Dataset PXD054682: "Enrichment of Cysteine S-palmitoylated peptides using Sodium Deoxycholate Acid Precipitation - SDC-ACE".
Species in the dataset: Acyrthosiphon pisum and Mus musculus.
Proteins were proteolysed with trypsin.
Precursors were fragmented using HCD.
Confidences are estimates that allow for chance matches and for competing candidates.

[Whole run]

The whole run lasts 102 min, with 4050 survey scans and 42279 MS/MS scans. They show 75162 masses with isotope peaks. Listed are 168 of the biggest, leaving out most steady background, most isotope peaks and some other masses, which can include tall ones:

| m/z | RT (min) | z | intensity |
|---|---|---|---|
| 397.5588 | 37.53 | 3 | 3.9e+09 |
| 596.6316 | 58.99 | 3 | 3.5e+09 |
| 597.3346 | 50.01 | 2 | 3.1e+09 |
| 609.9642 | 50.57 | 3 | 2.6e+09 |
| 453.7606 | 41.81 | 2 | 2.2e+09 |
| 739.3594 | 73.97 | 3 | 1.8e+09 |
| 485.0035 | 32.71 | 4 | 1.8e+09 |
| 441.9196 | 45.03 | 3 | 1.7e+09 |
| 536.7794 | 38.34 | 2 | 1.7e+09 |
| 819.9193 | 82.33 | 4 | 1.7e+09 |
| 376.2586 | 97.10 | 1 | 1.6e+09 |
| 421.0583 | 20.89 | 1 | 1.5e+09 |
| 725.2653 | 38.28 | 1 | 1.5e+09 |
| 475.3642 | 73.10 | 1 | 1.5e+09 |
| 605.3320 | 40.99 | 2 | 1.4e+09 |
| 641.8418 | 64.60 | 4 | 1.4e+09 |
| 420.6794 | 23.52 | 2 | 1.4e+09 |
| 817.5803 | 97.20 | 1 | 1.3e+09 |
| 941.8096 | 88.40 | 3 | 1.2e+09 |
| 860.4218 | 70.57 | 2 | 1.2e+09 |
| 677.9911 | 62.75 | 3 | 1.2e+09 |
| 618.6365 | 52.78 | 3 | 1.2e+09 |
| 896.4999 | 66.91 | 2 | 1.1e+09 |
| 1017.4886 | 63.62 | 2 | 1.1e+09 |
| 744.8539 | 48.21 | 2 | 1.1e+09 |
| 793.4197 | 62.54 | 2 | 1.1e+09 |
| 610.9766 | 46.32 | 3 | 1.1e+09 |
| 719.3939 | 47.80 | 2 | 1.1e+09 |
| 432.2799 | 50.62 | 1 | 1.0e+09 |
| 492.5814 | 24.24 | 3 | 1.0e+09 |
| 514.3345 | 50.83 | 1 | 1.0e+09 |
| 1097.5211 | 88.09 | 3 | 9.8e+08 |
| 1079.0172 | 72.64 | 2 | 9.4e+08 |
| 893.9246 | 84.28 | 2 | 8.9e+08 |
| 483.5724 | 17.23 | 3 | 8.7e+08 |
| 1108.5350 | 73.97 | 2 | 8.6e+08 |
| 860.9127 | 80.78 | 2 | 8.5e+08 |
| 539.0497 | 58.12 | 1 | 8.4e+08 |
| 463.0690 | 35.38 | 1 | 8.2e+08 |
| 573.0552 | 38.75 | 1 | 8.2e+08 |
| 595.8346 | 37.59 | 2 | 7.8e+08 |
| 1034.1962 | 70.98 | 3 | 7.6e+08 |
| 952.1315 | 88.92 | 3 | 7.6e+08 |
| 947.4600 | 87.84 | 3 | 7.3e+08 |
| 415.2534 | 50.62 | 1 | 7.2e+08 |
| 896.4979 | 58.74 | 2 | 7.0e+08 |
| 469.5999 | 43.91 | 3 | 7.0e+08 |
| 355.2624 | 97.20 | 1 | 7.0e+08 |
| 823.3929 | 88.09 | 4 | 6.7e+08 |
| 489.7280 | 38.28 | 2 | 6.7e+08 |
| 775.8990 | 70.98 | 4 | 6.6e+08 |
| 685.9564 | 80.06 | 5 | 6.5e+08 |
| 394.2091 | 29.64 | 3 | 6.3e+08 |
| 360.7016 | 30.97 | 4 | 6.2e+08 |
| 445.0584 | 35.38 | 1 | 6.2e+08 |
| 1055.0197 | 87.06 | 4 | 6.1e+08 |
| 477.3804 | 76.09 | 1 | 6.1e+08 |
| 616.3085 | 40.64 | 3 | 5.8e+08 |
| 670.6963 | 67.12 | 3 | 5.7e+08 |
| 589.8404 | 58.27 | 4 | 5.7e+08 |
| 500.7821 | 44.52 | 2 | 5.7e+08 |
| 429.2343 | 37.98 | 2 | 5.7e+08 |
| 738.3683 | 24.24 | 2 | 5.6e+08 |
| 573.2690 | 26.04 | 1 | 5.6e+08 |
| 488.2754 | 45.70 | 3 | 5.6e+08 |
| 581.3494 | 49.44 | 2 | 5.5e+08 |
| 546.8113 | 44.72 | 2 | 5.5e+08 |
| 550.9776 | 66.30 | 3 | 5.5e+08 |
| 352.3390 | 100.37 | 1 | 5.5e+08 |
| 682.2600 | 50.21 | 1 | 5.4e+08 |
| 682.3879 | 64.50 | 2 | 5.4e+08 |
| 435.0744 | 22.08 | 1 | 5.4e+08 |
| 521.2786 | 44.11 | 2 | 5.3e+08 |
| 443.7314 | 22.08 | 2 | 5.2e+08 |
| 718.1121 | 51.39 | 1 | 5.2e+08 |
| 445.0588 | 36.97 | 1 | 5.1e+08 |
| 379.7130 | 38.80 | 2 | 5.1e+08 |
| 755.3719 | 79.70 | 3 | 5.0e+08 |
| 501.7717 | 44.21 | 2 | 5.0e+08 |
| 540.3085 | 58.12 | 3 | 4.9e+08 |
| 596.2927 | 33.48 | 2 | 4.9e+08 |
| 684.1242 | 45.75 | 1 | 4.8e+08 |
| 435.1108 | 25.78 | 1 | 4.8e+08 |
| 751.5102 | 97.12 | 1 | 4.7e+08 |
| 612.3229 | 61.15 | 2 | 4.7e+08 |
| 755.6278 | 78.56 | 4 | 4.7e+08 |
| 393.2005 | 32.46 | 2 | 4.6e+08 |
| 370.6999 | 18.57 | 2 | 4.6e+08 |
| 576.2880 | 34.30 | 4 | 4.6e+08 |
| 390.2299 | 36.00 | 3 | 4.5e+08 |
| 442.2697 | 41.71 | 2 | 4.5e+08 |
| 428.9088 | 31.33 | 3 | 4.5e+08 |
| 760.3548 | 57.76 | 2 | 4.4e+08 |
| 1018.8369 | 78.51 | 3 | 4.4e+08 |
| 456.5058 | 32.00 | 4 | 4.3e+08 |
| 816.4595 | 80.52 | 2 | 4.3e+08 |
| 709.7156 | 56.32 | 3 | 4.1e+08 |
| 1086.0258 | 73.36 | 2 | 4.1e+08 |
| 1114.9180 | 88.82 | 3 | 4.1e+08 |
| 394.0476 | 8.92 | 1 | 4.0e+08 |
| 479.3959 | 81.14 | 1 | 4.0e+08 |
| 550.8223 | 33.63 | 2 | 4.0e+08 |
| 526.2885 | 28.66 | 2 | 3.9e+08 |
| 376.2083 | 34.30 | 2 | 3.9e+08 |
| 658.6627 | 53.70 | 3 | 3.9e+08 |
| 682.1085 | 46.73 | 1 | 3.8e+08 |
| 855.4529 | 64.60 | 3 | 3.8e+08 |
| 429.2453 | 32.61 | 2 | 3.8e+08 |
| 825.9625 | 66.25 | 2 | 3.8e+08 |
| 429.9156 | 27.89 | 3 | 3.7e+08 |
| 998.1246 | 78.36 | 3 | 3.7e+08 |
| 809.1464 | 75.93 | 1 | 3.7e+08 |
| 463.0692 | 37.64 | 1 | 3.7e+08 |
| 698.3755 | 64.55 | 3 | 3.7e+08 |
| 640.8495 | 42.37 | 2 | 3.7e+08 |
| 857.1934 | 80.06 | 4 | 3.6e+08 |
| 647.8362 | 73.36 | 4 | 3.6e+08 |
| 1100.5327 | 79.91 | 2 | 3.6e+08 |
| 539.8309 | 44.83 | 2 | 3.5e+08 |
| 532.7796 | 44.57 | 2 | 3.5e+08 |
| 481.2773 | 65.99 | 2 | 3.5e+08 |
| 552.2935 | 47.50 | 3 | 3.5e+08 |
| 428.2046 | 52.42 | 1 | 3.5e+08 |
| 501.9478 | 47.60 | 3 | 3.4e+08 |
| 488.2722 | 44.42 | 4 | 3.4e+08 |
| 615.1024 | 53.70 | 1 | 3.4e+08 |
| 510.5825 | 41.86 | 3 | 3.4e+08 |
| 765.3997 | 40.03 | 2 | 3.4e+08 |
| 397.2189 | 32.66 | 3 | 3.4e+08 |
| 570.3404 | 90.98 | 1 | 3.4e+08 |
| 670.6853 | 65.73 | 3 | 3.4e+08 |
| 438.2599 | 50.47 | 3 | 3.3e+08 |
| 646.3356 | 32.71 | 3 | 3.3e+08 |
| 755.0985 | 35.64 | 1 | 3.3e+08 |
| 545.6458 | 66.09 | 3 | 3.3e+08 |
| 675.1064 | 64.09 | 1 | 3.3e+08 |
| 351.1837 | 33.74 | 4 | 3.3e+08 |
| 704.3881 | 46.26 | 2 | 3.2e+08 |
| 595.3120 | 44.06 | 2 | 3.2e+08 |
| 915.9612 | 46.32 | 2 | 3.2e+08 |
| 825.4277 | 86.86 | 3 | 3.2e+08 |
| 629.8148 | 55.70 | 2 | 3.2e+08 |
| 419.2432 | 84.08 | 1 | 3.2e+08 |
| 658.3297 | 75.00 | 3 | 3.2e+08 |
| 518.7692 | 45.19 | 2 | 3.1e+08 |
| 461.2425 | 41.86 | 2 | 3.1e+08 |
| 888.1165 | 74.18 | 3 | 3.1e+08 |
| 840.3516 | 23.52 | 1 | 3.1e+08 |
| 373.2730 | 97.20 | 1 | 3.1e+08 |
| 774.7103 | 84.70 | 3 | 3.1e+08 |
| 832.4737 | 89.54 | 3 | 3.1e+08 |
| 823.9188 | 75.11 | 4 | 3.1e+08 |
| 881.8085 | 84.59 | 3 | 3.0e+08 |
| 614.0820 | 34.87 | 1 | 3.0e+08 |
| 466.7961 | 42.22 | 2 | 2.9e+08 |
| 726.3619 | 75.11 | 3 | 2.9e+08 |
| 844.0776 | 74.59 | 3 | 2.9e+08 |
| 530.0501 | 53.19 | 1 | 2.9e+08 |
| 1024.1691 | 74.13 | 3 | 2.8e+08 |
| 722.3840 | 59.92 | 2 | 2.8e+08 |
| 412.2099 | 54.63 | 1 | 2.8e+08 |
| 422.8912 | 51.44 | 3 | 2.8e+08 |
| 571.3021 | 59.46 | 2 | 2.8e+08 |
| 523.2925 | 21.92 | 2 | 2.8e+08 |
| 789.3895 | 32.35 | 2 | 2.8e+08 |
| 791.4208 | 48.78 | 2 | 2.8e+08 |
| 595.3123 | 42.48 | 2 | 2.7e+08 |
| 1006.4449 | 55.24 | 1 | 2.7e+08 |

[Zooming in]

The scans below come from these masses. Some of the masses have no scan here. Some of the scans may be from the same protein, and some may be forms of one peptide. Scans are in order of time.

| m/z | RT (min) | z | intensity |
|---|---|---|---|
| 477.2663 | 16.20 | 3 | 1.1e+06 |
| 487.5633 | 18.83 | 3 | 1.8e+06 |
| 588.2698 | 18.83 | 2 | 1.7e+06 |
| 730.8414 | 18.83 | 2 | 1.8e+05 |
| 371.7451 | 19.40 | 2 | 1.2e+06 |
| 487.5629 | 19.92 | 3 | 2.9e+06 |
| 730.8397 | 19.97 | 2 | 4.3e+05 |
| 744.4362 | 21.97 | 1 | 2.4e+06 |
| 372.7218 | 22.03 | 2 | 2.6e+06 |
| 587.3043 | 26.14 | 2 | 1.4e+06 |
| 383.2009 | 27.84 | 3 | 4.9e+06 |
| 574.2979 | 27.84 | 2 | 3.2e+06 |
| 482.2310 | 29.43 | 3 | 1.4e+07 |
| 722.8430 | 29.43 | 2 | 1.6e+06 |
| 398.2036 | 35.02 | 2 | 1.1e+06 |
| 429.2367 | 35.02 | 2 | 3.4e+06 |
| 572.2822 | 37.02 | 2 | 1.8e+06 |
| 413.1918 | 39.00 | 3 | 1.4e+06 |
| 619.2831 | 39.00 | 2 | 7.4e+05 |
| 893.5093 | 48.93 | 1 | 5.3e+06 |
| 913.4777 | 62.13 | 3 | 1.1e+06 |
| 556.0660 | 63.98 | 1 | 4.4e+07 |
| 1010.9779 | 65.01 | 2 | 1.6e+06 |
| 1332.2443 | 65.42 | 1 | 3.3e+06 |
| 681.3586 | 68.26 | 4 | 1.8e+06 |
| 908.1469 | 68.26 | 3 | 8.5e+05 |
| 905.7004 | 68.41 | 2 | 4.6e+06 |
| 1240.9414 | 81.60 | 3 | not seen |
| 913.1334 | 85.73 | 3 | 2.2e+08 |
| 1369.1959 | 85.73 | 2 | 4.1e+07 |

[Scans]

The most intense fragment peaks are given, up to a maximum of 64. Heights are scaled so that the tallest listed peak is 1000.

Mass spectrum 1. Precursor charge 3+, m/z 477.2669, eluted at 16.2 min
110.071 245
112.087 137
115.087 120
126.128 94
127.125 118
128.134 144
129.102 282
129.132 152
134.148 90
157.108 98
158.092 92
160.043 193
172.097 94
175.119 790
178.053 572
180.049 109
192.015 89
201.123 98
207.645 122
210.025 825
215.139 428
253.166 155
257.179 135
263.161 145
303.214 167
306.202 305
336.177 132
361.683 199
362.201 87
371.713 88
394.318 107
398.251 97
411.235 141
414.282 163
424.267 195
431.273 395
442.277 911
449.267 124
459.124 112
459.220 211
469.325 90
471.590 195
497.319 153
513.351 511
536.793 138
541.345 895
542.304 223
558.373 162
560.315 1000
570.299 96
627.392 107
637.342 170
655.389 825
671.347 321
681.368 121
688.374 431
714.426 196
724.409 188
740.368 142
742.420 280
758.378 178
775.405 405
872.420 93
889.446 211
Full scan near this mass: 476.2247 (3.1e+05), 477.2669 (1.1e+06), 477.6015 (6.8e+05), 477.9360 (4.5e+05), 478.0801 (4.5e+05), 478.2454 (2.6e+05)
Matches:
1. IRATVNSQEQKR [99%]
Protein: Dual specificity mitogen-activated protein kinase kinase 6 (Map2k6, P70236)
Labelled peaks: 112.09 immonium R-NH3, 157.11 y1-H2O, 158.09 y1-NH3, 175.12 y1, 201.12 internal TV, 253.17 b2-NH3, 303.21 y2, 336.18 y5-NH3(2+), 371.71 b7(2+), 414.28 a4, 424.27 b4-H2O, 431.27 y3, 442.28 b4, 471.59 precursor-NH3(3+), 513.35 a5, 541.35 b5, 542.30 y4-H2O, 560.32 y4, 627.39 a6, 655.39 b6, 671.35 y5-NH3, 688.37 y5, 714.43 a7, 724.41 b7-H2O, 742.42 b7, 758.38 y6-NH3, 775.41 y6, 872.42 y7-NH3, 889.45 y7

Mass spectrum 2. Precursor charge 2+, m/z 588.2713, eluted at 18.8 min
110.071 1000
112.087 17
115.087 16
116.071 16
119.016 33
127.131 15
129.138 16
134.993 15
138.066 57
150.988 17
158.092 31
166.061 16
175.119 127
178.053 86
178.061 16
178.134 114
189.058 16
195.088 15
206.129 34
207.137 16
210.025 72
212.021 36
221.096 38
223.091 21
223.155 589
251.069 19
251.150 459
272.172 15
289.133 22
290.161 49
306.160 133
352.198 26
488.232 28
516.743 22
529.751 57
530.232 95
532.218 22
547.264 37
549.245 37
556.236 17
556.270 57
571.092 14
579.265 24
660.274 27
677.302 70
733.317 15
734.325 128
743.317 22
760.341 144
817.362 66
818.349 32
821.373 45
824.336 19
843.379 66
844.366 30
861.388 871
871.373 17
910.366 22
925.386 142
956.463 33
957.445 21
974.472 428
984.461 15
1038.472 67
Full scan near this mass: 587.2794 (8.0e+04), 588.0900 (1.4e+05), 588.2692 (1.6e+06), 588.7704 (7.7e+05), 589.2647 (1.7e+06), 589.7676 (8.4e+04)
Matches:
1. HLTM(ox)QNEMR [99%]
Protein: Plasminogen receptor (KT) (Plgrkt, Q9D3P8)
Labelled peaks: 110.07 immonium H, 112.09 immonium R-NH3, 158.09 y1-NH3, 175.12 y1, 223.16 a2, 251.15 b2, 289.13 y2-NH3, 306.16 y2, 352.20 b3, 532.22 y4-NH3, 549.25 y4, 556.27 precursor-CH4SO(2+), 579.27 precursor-H2O(2+), 660.27 y5-NH3, 677.30 y5, 760.34 y6-CH4SO, 824.34 y6, 861.39 y7-CH4SO, 925.39 y7, 974.47 y8-CH4SO, 1038.47 y8

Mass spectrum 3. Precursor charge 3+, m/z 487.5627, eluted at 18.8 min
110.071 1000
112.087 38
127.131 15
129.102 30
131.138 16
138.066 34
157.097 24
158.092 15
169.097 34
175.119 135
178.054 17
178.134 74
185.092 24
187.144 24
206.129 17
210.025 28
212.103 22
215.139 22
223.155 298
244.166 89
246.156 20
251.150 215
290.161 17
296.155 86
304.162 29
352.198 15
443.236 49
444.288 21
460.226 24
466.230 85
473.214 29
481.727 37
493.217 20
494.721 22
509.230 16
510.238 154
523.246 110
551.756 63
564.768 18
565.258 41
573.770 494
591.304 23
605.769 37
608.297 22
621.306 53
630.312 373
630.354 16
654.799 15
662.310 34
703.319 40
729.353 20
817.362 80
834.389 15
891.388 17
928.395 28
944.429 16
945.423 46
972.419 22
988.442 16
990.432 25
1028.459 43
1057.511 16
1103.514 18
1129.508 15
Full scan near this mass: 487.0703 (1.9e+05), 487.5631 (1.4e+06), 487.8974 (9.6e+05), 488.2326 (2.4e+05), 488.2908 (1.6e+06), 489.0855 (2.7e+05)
Relative to scan 2, this peptide measures about 285.14 Da heavier. The peaks in common include scan 2's b2, b3 and y1. Shifted by that mass: that scan's y2 to 591.30 (y4 here), y4 to 834.39 (y6 here).
Matches:
1. HLTM(ox)QNEMRER [99%]
Protein: Plasminogen receptor (KT) (Plgrkt, Q9D3P8)
Labelled peaks: 110.07 immonium H, 112.09 immonium R-NH3, 158.09 y1-NH3, 175.12 y1, 187.14 internal LT-CO, 215.14 internal LT, 223.16 a2, 251.15 b2, 296.16 y4(2+), 304.16 y2, 352.20 b3, 443.24 y3-NH3, 466.23 precursor-CH4SO(3+), 473.21 y7-NH3(2+), 481.73 y7(2+), 573.77 y9-CH4SO(2+), 591.30 y4, 605.77 y9(2+), 630.31 y10-CH4SO(2+), 662.31 y10(2+), 703.32 y5-NH3, 817.36 y6-NH3, 834.39 y6, 944.43 y7-H2O, 945.42 y7-NH3

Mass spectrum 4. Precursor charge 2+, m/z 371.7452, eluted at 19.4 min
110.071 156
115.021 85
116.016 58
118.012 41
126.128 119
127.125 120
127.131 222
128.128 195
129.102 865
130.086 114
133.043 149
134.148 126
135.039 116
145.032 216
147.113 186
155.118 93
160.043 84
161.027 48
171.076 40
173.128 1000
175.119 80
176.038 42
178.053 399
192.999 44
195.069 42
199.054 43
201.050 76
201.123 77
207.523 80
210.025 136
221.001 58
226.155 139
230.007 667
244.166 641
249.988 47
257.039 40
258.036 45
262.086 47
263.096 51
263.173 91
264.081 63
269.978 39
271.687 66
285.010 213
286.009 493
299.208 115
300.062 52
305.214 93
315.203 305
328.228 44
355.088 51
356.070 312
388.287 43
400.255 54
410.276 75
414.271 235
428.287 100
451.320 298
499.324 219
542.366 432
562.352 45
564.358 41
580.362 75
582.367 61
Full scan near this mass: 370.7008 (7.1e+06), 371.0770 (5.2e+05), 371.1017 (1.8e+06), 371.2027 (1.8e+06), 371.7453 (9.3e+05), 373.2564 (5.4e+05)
Matches:
1. SLKVAPK [99%]
Protein: Cytochrome b-c1 complex subunit 2, mitochondrial (Uqcrc2, Q9DB77)
Labelled peaks: 129.10 y1-H2O, 130.09 y1-NH3, 147.11 y1, 173.13 a2, 201.12 b2, 226.16 y2-H2O, 244.17 y2, 263.17 y5-NH3(2+), 271.69 y5(2+), 299.21 internal KVA, 315.20 y3, 328.23 y6(2+), 410.28 b4-H2O, 414.27 y4, 428.29 b4, 499.32 b5, 542.37 y5

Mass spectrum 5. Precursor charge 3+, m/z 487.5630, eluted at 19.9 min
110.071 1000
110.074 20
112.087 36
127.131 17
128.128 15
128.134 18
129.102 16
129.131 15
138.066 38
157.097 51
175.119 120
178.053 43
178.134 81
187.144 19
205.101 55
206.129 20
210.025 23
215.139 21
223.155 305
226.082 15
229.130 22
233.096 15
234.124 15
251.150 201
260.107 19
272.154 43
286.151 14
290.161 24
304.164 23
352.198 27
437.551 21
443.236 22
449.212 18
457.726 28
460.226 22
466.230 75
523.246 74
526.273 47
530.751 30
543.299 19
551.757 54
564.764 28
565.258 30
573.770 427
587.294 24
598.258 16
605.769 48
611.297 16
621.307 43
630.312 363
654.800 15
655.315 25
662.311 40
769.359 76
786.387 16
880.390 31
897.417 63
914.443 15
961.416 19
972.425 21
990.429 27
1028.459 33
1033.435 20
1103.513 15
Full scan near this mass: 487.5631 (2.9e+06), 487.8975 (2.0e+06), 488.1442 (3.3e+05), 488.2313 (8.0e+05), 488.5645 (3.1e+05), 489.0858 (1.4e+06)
The same precursor as scan 3. A modification may sit on another residue here, which would move the fragments between the two sites. The peaks in common include scan 3's b2, b3, y1, y2, y9(2+) and y10(2+).
Matches:
1. HLTMQNEM(ox)RER [95%]
Protein: Plasminogen receptor (KT) (Plgrkt, Q9D3P8)
Labelled peaks: 110.07 immonium H, 112.09 immonium R-NH3, 175.12 y1, 187.14 internal LT-CO, 205.10 internal TM-CO, 215.14 internal LT, 223.16 a2, 233.10 internal TM, 251.15 b2, 260.11 internal MQ, 286.15 y2-H2O, 304.16 y2, 352.20 b3, 443.24 y3-NH3, 466.23 precursor-CH4SO(3+), 543.30 y4-CH4SO, 573.77 y9-CH4SO(2+), 605.77 y9(2+), 611.30 b5, 630.31 y10-CH4SO(2+), 662.31 y10(2+), 786.39 y6-CH4SO, 914.44 y7-CH4SO, 961.42 y7-NH3

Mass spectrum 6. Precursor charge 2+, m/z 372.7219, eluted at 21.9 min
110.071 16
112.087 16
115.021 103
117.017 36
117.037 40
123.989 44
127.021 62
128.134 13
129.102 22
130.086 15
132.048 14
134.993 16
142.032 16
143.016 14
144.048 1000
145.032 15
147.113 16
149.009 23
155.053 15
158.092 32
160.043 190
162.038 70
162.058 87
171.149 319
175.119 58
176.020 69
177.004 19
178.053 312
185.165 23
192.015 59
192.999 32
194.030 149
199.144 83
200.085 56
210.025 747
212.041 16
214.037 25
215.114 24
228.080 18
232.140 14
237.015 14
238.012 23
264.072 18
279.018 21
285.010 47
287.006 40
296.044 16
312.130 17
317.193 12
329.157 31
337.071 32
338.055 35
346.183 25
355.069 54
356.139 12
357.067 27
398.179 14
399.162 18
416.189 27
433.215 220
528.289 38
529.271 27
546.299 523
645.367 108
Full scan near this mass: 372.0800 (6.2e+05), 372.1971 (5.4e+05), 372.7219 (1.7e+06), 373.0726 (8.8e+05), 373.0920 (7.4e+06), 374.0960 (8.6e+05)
Matches:
1. VVISNGR [99%]
Protein: UDP-glucose:glycoprotein glucosyltransferase 1 (Uggt1, Q6P5E4)
Labelled peaks: 112.09 immonium R-NH3, 158.09 y1-NH3, 171.15 a2, 175.12 y1, 199.14 b2, 215.11 y2-NH3, 232.14 y2, 329.16 y3-NH3, 346.18 y3, 416.19 y4-NH3, 433.22 y4, 528.29 y5-H2O, 529.27 y5-NH3, 546.30 y5, 645.37 y6

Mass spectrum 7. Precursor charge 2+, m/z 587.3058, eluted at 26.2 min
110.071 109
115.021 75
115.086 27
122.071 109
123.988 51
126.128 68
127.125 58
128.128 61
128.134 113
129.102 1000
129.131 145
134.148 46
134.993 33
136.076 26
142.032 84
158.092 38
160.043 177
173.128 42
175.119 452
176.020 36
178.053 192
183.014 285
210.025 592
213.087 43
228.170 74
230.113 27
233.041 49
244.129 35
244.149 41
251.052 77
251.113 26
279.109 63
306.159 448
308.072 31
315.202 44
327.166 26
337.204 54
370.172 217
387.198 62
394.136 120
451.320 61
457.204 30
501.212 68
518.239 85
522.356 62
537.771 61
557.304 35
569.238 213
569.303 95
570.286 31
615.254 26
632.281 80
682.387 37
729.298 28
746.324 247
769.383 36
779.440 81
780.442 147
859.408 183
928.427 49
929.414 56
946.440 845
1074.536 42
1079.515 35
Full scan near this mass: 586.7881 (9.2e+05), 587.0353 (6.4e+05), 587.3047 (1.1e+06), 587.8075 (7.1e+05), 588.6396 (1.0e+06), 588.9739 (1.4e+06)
Matches:
1. VKSINNPDMR [99%]
Protein: ATP-citrate synthase (Acly, Q91V92)
Labelled peaks: 158.09 y1-NH3, 175.12 y1, 228.17 b2, 306.16 y2, 315.20 b3, 501.21 y4-NH3, 518.24 y4, 537.77 y9(2+), 615.25 y5-NH3, 632.28 y5, 729.30 y6-NH3, 746.32 y6, 859.41 y7, 928.43 y8-H2O, 929.41 y8-NH3, 946.44 y8, 1074.54 y9

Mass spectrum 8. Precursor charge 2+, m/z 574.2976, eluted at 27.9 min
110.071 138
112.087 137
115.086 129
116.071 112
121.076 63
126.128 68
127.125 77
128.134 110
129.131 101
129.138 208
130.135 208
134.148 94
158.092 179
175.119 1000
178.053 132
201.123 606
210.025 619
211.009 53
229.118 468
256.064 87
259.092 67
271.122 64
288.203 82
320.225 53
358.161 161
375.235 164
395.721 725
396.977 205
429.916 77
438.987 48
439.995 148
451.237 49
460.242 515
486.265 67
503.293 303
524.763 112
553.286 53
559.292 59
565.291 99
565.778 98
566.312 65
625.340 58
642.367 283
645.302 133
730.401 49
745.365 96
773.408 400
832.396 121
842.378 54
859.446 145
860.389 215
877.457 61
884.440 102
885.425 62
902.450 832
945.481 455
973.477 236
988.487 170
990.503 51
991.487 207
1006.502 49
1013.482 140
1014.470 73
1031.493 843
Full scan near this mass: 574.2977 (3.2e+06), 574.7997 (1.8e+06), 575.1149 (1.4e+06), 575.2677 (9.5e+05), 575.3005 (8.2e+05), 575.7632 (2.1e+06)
Matches:
1. VEEMRQSLR [99%]
Protein: NADH dehydrogenase [ubiquinone] iron-sulfur protein 2, mitochondrial (Ndufs2, Q91WD5)
Labelled peaks: 112.09 immonium R-NH3, 158.09 y1-NH3, 175.12 y1, 201.12 a2, 229.12 b2, 259.09 internal EE, 288.20 y2, 358.16 b3, 375.24 y3, 395.72 y6(2+), 451.24 y7-H2O(2+), 460.24 y7(2+), 486.27 y4-NH3, 503.29 y4, 524.76 y8(2+), 565.29 precursor-H2O(2+), 642.37 y5-NH3, 645.30 b5, 773.41 y6-NH3, 832.40 a7, 842.38 b7-H2O, 860.39 b7, 902.45 y7-NH3, 945.48 a8, 973.48 b8, 1031.49 y8-NH3

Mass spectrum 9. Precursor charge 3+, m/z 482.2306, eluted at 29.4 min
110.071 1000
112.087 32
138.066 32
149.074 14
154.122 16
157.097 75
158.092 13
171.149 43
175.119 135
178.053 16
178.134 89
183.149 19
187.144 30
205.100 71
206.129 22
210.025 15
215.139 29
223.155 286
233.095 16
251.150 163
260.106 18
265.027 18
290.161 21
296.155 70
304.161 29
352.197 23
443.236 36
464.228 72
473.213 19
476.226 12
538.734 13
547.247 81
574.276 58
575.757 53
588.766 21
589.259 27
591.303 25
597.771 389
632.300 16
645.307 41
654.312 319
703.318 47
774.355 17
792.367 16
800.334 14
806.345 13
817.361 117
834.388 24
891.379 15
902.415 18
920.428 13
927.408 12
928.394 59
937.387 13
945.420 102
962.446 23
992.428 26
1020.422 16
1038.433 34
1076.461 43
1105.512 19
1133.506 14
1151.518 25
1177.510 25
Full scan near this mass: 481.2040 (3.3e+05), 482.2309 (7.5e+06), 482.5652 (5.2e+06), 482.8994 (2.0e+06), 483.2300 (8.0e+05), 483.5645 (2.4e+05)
Against scan 3, the neutral mass is about 16.00 Da lighter. Recurring here: that scan's b2, b3, y1, y2, y4, y4(2+) and y6. Shifted by that mass, divided by the ion's charge: that scan's y9(2+) to 597.77, y10(2+) to 654.31.
Matches:
1. HLTMQNEMRER [99%]
Protein: Plasminogen receptor (KT) (Plgrkt, Q9D3P8)
Labelled peaks: 110.07 immonium H, 112.09 immonium R-NH3, 158.09 y1-NH3, 175.12 y1, 187.14 internal LT-CO, 205.10 internal TM-CO, 215.14 internal LT, 223.16 a2, 233.10 internal TM, 251.15 b2, 260.11 internal MQ, 296.16 y4(2+), 304.16 y2, 352.20 b3, 443.24 y3-NH3, 473.21 y7-NH3(2+), 476.23 precursor-H2O(3+), 538.73 y8-NH3(2+), 547.25 y8(2+), 574.28 y4-NH3, 588.77 y9-H2O(2+), 589.26 y9-NH3(2+), 591.30 y4, 597.77 y9(2+), 645.31 y10-H2O(2+), 654.31 y10(2+), 703.32 y5-NH3, 817.36 y6-NH3, 834.39 y6, 945.42 y7-NH3, 962.45 y7, 1076.46 y8-NH3, 1177.51 y9-NH3

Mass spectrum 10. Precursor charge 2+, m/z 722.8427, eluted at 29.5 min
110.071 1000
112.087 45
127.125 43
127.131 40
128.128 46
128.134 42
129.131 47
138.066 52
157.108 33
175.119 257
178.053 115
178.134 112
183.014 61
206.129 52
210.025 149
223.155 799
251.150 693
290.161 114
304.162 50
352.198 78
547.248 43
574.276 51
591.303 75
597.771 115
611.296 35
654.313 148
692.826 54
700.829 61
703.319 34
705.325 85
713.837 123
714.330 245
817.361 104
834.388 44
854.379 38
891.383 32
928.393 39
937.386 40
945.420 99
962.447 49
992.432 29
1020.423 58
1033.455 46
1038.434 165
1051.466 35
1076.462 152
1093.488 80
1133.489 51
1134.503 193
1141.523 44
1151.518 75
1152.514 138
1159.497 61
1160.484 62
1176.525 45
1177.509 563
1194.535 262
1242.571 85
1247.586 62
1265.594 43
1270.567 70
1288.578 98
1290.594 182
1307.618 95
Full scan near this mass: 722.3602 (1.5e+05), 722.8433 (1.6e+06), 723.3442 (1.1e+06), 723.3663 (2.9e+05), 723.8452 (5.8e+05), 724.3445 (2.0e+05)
The same neutral mass as scan 9, in a different charge state and at about the same time. Shared peaks include scan 9's y1, y2, y4, y6, y7, y8(2+), y9(2+) and y10(2+).
Matches:
1. HLTMQNEMRER [99%]
Protein: Plasminogen receptor (KT) (Plgrkt, Q9D3P8)
Labelled peaks: 110.07 immonium H, 112.09 immonium R-NH3, 157.11 y1-H2O, 175.12 y1, 223.16 a2, 251.15 b2, 304.16 y2, 352.20 b3, 547.25 y8(2+), 574.28 y4-NH3, 591.30 y4, 597.77 y9(2+), 611.30 b5, 654.31 y10(2+), 703.32 y5-NH3, 713.84 precursor-H2O(2+), 714.33 precursor-NH3(2+), 817.36 y6-NH3, 834.39 y6, 854.38 b7, 945.42 y7-NH3, 962.45 y7, 1076.46 y8-NH3, 1093.49 y8, 1141.52 b9, 1176.53 y9-H2O, 1177.51 y9-NH3, 1194.54 y9, 1242.57 a10, 1270.57 b10, 1290.59 y10-NH3, 1307.62 y10

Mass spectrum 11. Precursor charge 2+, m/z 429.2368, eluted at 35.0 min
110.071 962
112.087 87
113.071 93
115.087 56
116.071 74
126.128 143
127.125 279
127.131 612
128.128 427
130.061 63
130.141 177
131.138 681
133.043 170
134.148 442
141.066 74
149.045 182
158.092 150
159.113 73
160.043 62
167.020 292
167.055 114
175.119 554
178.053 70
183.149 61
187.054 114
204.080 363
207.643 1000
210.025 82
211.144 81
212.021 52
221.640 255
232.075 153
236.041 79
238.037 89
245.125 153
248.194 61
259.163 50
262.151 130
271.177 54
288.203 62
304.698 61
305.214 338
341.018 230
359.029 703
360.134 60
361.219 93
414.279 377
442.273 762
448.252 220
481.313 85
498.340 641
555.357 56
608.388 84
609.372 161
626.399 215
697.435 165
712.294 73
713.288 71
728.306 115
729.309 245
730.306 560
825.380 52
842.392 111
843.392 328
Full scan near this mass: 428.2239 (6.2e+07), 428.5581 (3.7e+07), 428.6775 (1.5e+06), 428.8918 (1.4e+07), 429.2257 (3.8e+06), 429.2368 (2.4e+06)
Matches:
1. C(cam)AQPLIR [99%]
Protein: Transformation/transcription domain-associated protein (Trrap, Q80YV3)
Labelled peaks: 112.09 immonium R-NH3, 133.04 a1, 158.09 y1-NH3, 175.12 y1, 204.08 a2, 232.08 b2, 271.18 y2-NH3, 288.20 y2, 360.13 b3, 481.31 y4-NH3, 498.34 y4, 609.37 y5-NH3, 626.40 y5, 697.44 y6

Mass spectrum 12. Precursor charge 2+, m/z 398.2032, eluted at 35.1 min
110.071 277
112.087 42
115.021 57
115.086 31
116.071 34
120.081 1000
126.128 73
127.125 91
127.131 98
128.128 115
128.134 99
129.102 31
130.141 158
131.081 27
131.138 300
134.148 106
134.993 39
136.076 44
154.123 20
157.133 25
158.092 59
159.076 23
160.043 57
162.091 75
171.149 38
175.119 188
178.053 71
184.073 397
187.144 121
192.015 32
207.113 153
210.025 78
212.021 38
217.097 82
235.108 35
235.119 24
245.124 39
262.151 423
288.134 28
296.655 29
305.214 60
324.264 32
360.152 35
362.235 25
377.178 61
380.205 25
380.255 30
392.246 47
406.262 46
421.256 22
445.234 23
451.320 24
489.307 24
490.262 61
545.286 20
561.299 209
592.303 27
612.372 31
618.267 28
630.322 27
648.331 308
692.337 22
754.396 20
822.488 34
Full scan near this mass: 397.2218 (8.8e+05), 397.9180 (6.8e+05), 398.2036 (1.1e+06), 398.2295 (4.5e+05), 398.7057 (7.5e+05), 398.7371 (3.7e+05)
Matches:
1. FSALDSR [95%]
Protein: UDP-glucose:glycoprotein glucosyltransferase 1 (Uggt1, Q6P5E4)
Labelled peaks: 112.09 immonium R-NH3, 120.08 immonium F, 131.08 internal SA-CO, 158.09 y1-NH3, 159.08 internal SA, 175.12 y1, 207.11 a2, 217.10 b2-H2O, 235.11 b2, 245.12 y2-NH3, 262.15 y2, 288.13 b3-H2O, 360.15 y3-NH3, 377.18 y3, 490.26 y4, 561.30 y5, 630.32 y6-H2O, 648.33 y6

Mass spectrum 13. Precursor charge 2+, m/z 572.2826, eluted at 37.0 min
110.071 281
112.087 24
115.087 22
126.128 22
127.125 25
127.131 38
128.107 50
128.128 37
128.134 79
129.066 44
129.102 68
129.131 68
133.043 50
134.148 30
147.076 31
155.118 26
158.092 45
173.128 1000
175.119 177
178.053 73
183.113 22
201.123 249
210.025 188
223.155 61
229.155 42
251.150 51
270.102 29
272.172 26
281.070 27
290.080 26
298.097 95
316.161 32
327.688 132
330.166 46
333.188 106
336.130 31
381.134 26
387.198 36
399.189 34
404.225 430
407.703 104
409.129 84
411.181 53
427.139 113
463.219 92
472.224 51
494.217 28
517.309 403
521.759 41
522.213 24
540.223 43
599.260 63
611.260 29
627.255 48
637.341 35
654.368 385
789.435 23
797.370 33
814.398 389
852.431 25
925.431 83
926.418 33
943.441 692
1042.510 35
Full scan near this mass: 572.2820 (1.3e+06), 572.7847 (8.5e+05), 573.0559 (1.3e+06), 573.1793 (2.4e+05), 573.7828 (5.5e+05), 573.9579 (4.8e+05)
Matches:
1. TVEC(cam)HIAGTR [99%]
Protein: Sodium/potassium-transporting ATPase subunit beta-3 (Atp1b3, P97370)
Labelled peaks: 110.07 immonium H, 112.09 immonium R-NH3, 129.07 internal AG, 133.04 immonium C(cam), 158.09 y1-NH3, 173.13 a2, 175.12 y1, 183.11 b2-H2O, 201.12 b2, 223.16 internal HI-CO, 251.15 internal HI, 270.10 internal C(cam)H-CO, 290.08 internal EC(cam), 298.10 internal C(cam)H, 316.16 y3-NH3, 327.69 y6(2+), 330.17 b3, 333.19 y3, 387.20 y4-NH3, 399.19 y7-NH3(2+), 404.23 y4, 407.70 y7(2+), 409.13 internal EC(cam)H-H2O, 411.18 internal C(cam)HI, 427.14 internal EC(cam)H, 463.22 y8-H2O(2+), 472.22 y8(2+), 517.31 y5, 521.76 y9(2+), 540.22 internal EC(cam)HI, 599.26 a5, 627.26 b5, 637.34 y6-NH3, 654.37 y6, 797.37 y7-NH3, 814.40 y7, 925.43 y8-H2O, 926.42 y8-NH3, 943.44 y8, 1042.51 y9

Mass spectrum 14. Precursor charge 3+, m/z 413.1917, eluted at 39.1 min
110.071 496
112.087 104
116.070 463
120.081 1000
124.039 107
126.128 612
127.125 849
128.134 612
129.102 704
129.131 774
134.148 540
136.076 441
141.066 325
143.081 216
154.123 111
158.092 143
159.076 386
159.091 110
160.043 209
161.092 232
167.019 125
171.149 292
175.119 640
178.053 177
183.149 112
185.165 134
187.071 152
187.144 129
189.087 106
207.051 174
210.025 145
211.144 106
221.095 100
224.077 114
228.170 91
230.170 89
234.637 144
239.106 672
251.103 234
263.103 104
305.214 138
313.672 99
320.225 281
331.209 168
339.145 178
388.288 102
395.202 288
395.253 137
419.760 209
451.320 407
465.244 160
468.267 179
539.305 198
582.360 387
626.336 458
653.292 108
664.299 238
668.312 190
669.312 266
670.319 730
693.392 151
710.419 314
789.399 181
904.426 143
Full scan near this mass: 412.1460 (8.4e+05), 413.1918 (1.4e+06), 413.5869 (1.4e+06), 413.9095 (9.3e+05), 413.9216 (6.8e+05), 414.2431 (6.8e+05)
Matches:
1. GEFDYSAHGVR [99%]
Protein: Transmembrane protein 151A (Tmem151a, Q6GQT5)
Labelled peaks: 110.07 immonium H, 112.09 immonium R-NH3, 120.08 immonium F, 136.08 immonium Y, 158.09 y1-NH3, 159.08 a2, 175.12 y1, 187.07 b2, 234.64 y4(2+), 313.67 y6(2+), 331.21 y3, 395.20 y7(2+), 468.27 y4, 539.31 y5, 626.34 y6, 789.40 y7, 904.43 y8

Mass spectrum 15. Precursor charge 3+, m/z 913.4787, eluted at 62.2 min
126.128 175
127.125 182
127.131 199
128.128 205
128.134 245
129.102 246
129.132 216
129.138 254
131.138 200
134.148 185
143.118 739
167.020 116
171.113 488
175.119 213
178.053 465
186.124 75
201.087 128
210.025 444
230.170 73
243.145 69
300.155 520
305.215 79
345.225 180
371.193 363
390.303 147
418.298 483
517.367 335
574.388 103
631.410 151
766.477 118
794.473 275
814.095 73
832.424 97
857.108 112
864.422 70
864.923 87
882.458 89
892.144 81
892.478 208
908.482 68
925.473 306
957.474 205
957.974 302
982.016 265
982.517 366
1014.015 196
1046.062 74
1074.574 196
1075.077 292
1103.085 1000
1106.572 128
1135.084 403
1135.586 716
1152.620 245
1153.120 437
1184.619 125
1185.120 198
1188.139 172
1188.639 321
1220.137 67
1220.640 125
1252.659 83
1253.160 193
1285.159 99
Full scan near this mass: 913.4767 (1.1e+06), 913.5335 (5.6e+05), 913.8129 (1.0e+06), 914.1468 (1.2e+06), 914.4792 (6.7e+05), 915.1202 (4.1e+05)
Matches:
1. GIEAVGGKLSVTATRENM(ox)AYTVEGIR [90%]
Protein: Cytochrome b-c1 complex subunit 2, mitochondrial (Uqcrc2, Q9DB77)
Labelled peaks: 143.12 a2, 171.11 b2, 175.12 y1, 243.15 internal GGK, 300.16 b3, 345.23 y3, 371.19 b4, 832.42 y15-CH4SO(2+), 864.42 y15(2+), 864.92 y15(2+) M+1, 892.14 precursor-CH4SO(3+), 892.48 precursor-CH4SO(3+) M+1, 908.48 y8, 925.47 y17-CH4SO(2+), 957.47 y17(2+), 957.97 y17(2+) M+1, 982.02 y18-CH4SO(2+), 982.52 y18-CH4SO(2+) M+1, 1014.02 y18(2+), 1074.57 y20-CH4SO(2+), 1075.08 y20-CH4SO(2+) M+1, 1103.09 y21-CH4SO(2+), 1106.57 y20(2+), 1135.08 y21(2+), 1135.59 y21(2+) M+1, 1152.62 y22-CH4SO(2+), 1153.12 y22-CH4SO(2+) M+1, 1184.62 y22(2+), 1185.12 y22(2+) M+1, 1188.14 y23-CH4SO(2+), 1188.64 y23-CH4SO(2+) M+1, 1220.14 y23(2+), 1220.64 y23(2+) M+1

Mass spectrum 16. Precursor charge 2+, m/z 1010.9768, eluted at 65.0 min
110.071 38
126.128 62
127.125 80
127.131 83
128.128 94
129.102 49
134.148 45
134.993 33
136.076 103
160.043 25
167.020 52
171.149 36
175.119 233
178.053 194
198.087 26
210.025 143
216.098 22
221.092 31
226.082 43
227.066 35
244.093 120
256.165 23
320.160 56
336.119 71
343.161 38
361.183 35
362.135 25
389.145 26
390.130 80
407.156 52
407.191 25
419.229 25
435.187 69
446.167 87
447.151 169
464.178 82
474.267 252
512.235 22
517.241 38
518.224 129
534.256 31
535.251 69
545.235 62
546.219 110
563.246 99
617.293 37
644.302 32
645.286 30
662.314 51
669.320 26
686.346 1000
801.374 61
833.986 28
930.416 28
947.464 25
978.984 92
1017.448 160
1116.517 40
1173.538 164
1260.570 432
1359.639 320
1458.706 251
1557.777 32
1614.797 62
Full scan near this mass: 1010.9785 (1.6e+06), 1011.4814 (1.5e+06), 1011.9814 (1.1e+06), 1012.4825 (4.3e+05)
Matches:
1. QDYGVVVSGVSEDPDLAN(deam)R [98%]
Protein: Cadherin-16 (Cdh16, O88338)
Labelled peaks: 136.08 immonium Y, 175.12 y1, 216.10 a2, 221.09 internal YG, 226.08 b2-H2O, 227.07 b2-NH3, 244.09 b2, 256.17 internal GVV, 320.16 internal YGV, 336.12 internal DYG, 361.18 y3, 389.15 b3-H2O, 390.13 b3-NH3, 407.16 b3, 419.23 internal YGVV, 435.19 internal DYGV, 446.17 b4-H2O, 447.15 b4-NH3, 464.18 b4, 474.27 y4, 512.24 internal PDLAN(deam), 535.25 a5, 545.24 b5-H2O, 546.22 b5-NH3, 563.25 b5, 644.30 b6-H2O, 645.29 b6-NH3, 662.31 b6, 669.32 y6-NH3, 686.35 y6, 801.37 y7, 930.42 y8, 1017.45 y9, 1116.52 y10, 1173.54 y11, 1260.57 y12, 1359.64 y13, 1458.71 y14, 1557.78 y15, 1614.80 y16

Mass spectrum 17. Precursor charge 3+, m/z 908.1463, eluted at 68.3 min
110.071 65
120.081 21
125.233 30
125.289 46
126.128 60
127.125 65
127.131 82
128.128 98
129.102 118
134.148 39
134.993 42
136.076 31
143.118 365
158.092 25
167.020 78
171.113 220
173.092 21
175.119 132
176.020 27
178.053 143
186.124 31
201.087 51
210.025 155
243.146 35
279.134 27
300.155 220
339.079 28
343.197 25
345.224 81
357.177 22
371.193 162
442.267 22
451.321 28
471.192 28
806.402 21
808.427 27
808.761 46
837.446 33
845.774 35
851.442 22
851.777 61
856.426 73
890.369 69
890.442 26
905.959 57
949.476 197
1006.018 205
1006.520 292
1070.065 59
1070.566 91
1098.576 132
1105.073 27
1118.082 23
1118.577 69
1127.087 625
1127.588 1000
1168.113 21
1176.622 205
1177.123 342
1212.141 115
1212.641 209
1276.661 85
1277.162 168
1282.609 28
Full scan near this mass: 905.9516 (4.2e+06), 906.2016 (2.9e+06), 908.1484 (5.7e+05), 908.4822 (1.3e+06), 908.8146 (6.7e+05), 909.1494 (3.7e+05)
Relative to scan 15, the neutral mass is about 16.00 Da lighter. Recurring here: that scan's b2, b3, b4, y1 and y3. Moved by the same mass, divided by the ion's charge: scan 15's y15(2+) to 856.43, y17(2+) to 949.48, y18(2+) to 1006.02, y20(2+) to 1098.58, y21(2+) to 1127.09.
Matches:
1. GIEAVGGKLSVTATRENMAYTVEGIR [99%]
Protein: Cytochrome b-c1 complex subunit 2, mitochondrial (Uqcrc2, Q9DB77)
Labelled peaks: 136.08 immonium Y, 143.12 a2, 158.09 y1-NH3, 171.11 b2, 173.09 internal TA, 175.12 y1, 186.12 internal GK, 201.09 internal EA, 243.15 internal GGK, 300.16 b3, 343.20 a4, 345.22 y3, 357.18 internal EAVG, 371.19 b4, 808.43 y23(3+), 808.76 y23(3+) M+1, 837.45 y7, 851.44 y24(3+), 851.78 y24(3+) M+1, 856.43 y15(2+), 905.96 y16(2+), 949.48 y17(2+), 1006.02 y18(2+), 1006.52 y18(2+) M+1, 1070.07 y19(2+), 1070.57 y19(2+) M+1, 1098.58 y20(2+), 1118.08 y21-H2O(2+), 1118.58 y21-NH3(2+), 1127.09 y21(2+), 1127.59 y21(2+) M+1, 1168.11 y22-NH3(2+), 1176.62 y22(2+), 1177.12 y22(2+) M+1, 1212.14 y23(2+), 1212.64 y23(2+) M+1, 1276.66 y24(2+), 1277.16 y24(2+) M+1, 1282.61 y11

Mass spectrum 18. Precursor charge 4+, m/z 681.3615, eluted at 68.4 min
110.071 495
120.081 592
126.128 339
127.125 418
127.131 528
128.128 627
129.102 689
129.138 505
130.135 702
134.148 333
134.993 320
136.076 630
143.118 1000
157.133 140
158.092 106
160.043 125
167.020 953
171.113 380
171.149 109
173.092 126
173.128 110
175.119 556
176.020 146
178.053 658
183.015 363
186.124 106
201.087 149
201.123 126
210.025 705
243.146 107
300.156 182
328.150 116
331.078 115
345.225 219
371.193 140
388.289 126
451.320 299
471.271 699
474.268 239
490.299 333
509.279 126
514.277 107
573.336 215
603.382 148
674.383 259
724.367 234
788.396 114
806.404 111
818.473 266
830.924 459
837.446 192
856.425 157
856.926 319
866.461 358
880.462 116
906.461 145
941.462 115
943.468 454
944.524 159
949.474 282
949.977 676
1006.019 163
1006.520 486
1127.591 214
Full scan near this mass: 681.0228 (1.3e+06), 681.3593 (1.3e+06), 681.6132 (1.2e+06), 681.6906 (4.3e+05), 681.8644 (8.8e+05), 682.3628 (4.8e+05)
Same neutral mass as scan 17, at another charge and at about the same time. The peaks in common include that scan's b3, b4, y1, y3, y7, y15(2+), y17(2+) and y18(2+).
Matches:
1. GIEAVGGKLSVTATRENMAYTVEGIR [90%]
Protein: Cytochrome b-c1 complex subunit 2, mitochondrial (Uqcrc2, Q9DB77)
Labelled peaks: 136.08 immonium Y, 143.12 a2, 158.09 y1-NH3, 171.11 b2, 175.12 y1, 243.15 internal GGK, 300.16 b3, 345.23 y3, 371.19 b4, 474.27 y4, 573.34 y5, 674.38 y6, 837.45 y7, 856.43 y15(2+), 856.93 y15(2+) M+1, 949.47 y17(2+), 1006.02 y18(2+)

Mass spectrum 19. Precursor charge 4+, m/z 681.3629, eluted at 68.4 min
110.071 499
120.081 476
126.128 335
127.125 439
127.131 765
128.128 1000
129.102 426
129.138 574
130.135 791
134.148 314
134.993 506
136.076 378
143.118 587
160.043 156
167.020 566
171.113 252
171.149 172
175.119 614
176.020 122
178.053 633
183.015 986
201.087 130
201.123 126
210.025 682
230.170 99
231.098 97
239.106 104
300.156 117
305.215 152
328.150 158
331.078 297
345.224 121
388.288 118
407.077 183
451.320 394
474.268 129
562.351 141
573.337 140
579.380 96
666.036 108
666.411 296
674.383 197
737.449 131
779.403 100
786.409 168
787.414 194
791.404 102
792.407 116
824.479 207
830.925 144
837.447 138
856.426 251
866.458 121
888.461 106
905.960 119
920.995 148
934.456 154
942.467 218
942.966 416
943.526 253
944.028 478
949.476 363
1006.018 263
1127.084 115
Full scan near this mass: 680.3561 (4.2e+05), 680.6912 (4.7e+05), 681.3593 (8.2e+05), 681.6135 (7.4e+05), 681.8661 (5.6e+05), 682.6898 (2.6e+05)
Same neutral mass as scan 17, in a different charge state and at about the same time. Recurring here: scan 17's y1, y3, y7, y15(2+), y16(2+), y17(2+), y18(2+) and y21(2+).
Matches:
1. GIEAVGGKLSVTATRENMAYTVEGIR [99%]
Protein: Cytochrome b-c1 complex subunit 2, mitochondrial (Uqcrc2, Q9DB77)
Labelled peaks: 136.08 immonium Y, 143.12 a2, 171.11 b2, 175.12 y1, 300.16 b3, 345.22 y3, 474.27 y4, 573.34 y5, 674.38 y6, 837.45 y7, 856.43 y15(2+), 905.96 y16(2+), 949.48 y17(2+), 1006.02 y18(2+), 1127.08 y21(2+)

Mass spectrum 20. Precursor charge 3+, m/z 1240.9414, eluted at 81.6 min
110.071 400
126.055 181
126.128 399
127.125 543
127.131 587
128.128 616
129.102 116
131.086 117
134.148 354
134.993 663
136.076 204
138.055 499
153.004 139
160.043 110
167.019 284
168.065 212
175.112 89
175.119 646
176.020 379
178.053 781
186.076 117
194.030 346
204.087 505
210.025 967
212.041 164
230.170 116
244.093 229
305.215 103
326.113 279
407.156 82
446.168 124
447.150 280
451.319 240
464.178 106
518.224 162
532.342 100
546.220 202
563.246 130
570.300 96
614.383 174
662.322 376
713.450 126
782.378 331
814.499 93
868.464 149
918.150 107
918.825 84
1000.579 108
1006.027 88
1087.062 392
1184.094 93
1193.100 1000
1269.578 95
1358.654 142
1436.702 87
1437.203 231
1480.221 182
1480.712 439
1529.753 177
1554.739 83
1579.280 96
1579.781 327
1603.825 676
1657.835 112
Matches:
1. QDYGVVVSGVSEDPDLANRN(deam)GPYSFALGPNPTVQR via the M+1 peak [80%]
2. QDYGVVVSGVSEDPDLAN(deam)RNGPYSFALGPNPTVQR via the M+1 peak [10%]
Protein: Cadherin-16 (Cdh16, O88338)
Labelled peaks (top candidate): 136.08 immonium Y, 175.12 y1, 244.09 b2, 407.16 b3, 446.17 b4-H2O, 447.15 b4-NH3, 464.18 b4, 546.22 b5-NH3, 563.25 b5, 868.46 y8, 1087.06 y20(2+), 1184.09 y22-H2O(2+), 1193.10 y22(2+), 1358.65 y25(2+), 1436.70 y27(2+), 1437.20 y27(2+) M+1, 1480.22 y28(2+), 1480.71 y28(2+) M+1, 1529.75 y29(2+), 1579.28 y30(2+), 1579.78 y30(2+) M+1, 1603.83 y15

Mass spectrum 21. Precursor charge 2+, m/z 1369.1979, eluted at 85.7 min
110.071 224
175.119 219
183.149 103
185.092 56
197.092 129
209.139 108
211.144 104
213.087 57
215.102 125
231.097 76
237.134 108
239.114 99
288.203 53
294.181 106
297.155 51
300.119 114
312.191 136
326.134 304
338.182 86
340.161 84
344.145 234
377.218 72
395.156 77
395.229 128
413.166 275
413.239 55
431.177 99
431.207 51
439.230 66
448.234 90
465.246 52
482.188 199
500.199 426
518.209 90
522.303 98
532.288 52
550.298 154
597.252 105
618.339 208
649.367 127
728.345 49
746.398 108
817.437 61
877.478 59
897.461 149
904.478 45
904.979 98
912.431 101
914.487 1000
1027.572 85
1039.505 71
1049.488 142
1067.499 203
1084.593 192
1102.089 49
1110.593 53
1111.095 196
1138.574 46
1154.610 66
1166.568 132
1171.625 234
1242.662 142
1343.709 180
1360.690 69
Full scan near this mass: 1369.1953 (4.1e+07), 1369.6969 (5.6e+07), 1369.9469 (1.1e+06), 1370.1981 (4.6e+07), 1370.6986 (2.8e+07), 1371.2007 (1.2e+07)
Matches:
1. (ac)-ATESSPLTTHVLDTASGLPAQGLC(cam)LR [99%]
Protein: 5-hydroxyisourate hydrolase (Urah, Q9CRB3)
Labelled peaks: 110.07 immonium H, 175.12 y1, 183.15 internal PL-CO, 185.09 internal SP, 197.09 b2-H2O, 209.14 internal HV-CO, 211.14 internal PL, 213.09 internal TE-H2O, 215.10 b2, 231.10 internal TE, 237.13 internal HV, 239.11 internal TH, 288.20 y2, 294.18 internal PLT-H2O, 297.16 internal PAQ, 312.19 internal PLT, 326.13 b3-H2O, 338.18 internal THV, 340.16 internal TTH, 344.15 b3, 413.17 b4-H2O, 413.24 internal PLTT, 431.18 b4, 431.21 y3-NH3, 439.23 internal TTHV, 448.23 y3, 465.25 internal HVLD, 500.20 b5-H2O, 518.21 b5, 550.30 internal PLTTH, 597.25 b6-H2O, 618.34 y5, 649.37 internal PLTTHV, 728.35 b7, 746.40 y6, 817.44 y7, 897.46 y8-NH3, 904.48 y17(2+), 912.43 b9-H2O, 914.49 y8, 1027.57 y9, 1039.51 a10, 1049.49 b10-H2O, 1067.50 b10, 1084.59 y10, 1102.09 y21-NH3(2+), 1110.59 y21(2+), 1138.57 a11, 1166.57 b11, 1171.63 y11, 1242.66 y12, 1343.71 y13, 1360.69 precursor-NH3(2+)

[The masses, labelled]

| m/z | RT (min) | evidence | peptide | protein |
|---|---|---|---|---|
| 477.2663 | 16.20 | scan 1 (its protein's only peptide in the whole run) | IRATVNSQEQKR | Map2k6 (rests on one peptide) |
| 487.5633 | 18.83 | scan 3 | HLTM(ox)QNEMRER | Plgrkt |
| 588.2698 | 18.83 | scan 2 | HLTM(ox)QNEMR | Plgrkt |
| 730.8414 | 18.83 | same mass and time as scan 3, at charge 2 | HLTM(ox)QNEMRER | Plgrkt |
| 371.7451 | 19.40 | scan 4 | SLKVAPK | Uqcrc2 |
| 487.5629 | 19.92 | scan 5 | HLTMQNEM(ox)RER | Plgrkt |
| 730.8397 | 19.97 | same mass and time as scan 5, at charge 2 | HLTMQNEM(ox)RER | Plgrkt |
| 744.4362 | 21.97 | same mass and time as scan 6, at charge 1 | VVISNGR | Uggt1 |
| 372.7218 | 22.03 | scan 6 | VVISNGR | Uggt1 |
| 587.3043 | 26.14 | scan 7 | VKSINNPDMR | Acly |
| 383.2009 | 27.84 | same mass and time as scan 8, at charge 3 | VEEMRQSLR | Ndufs2 |
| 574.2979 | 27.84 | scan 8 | VEEMRQSLR | Ndufs2 |
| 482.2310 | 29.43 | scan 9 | HLTMQNEMRER | Plgrkt |
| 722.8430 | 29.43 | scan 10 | HLTMQNEMRER | Plgrkt |
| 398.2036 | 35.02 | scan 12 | FSALDSR | Uggt1 |
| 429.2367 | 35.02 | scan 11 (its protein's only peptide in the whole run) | C(cam)AQPLIR | Trrap (rests on one peptide) |
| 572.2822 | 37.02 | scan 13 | TVEC(cam)HIAGTR | Atp1b3 |
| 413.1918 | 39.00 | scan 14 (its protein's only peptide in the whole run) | GEFDYSAHGVR | Tmem151a (rests on one peptide) |
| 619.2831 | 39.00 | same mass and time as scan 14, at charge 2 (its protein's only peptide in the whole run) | GEFDYSAHGVR | Tmem151a (rests on one peptide) |
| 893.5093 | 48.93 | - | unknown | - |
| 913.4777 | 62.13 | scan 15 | GIEAVGGKLSVTATRENM(ox)AYTVEGIR | Uqcrc2 |
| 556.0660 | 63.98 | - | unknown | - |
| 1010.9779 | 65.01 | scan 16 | QDYGVVVSGVSEDPDLAN(deam)R | Cdh16 |
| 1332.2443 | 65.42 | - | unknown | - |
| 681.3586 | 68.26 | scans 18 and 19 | GIEAVGGKLSVTATRENMAYTVEGIR | Uqcrc2 |
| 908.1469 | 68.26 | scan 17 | GIEAVGGKLSVTATRENMAYTVEGIR | Uqcrc2 |
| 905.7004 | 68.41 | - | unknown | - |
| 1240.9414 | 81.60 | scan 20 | QDYGVVVSGVSEDPDLANRN(deam)GPYSFALGPNPTVQR via the M+1 peak (uncertain) | Cdh16 |
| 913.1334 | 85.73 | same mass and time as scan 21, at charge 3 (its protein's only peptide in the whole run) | (ac)-ATESSPLTTHVLDTASGLPAQGLC(cam)LR | Urah (rests on one peptide) |
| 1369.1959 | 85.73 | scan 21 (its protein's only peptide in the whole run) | (ac)-ATESSPLTTHVLDTASGLPAQGLC(cam)LR | Urah (rests on one peptide) |

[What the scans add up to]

- Scans 2, 3, 5, 9 and 10: 2 peptides of Plasminogen receptor (KT) (Plgrkt, Q9D3P8). These scans cover residues 31-41 of its 147 residues.
- Scans 4, 15, 17, 18 and 19: 2 peptides of Cytochrome b-c1 complex subunit 2, mitochondrial (Uqcrc2, Q9DB77). These scans cover residues 15-21 and 102-127 of its 453 residues.
- Scans 6 and 12: 2 peptides of UDP-glucose:glycoprotein glucosyltransferase 1 (Uggt1, Q6P5E4). These scans cover residues 723-729 and 892-898 of its 1551 residues.
- Scans 16 and 20: 2 peptides of Cadherin-16 (Cdh16, O88338). These scans cover residues 682-716 of its 830 residues.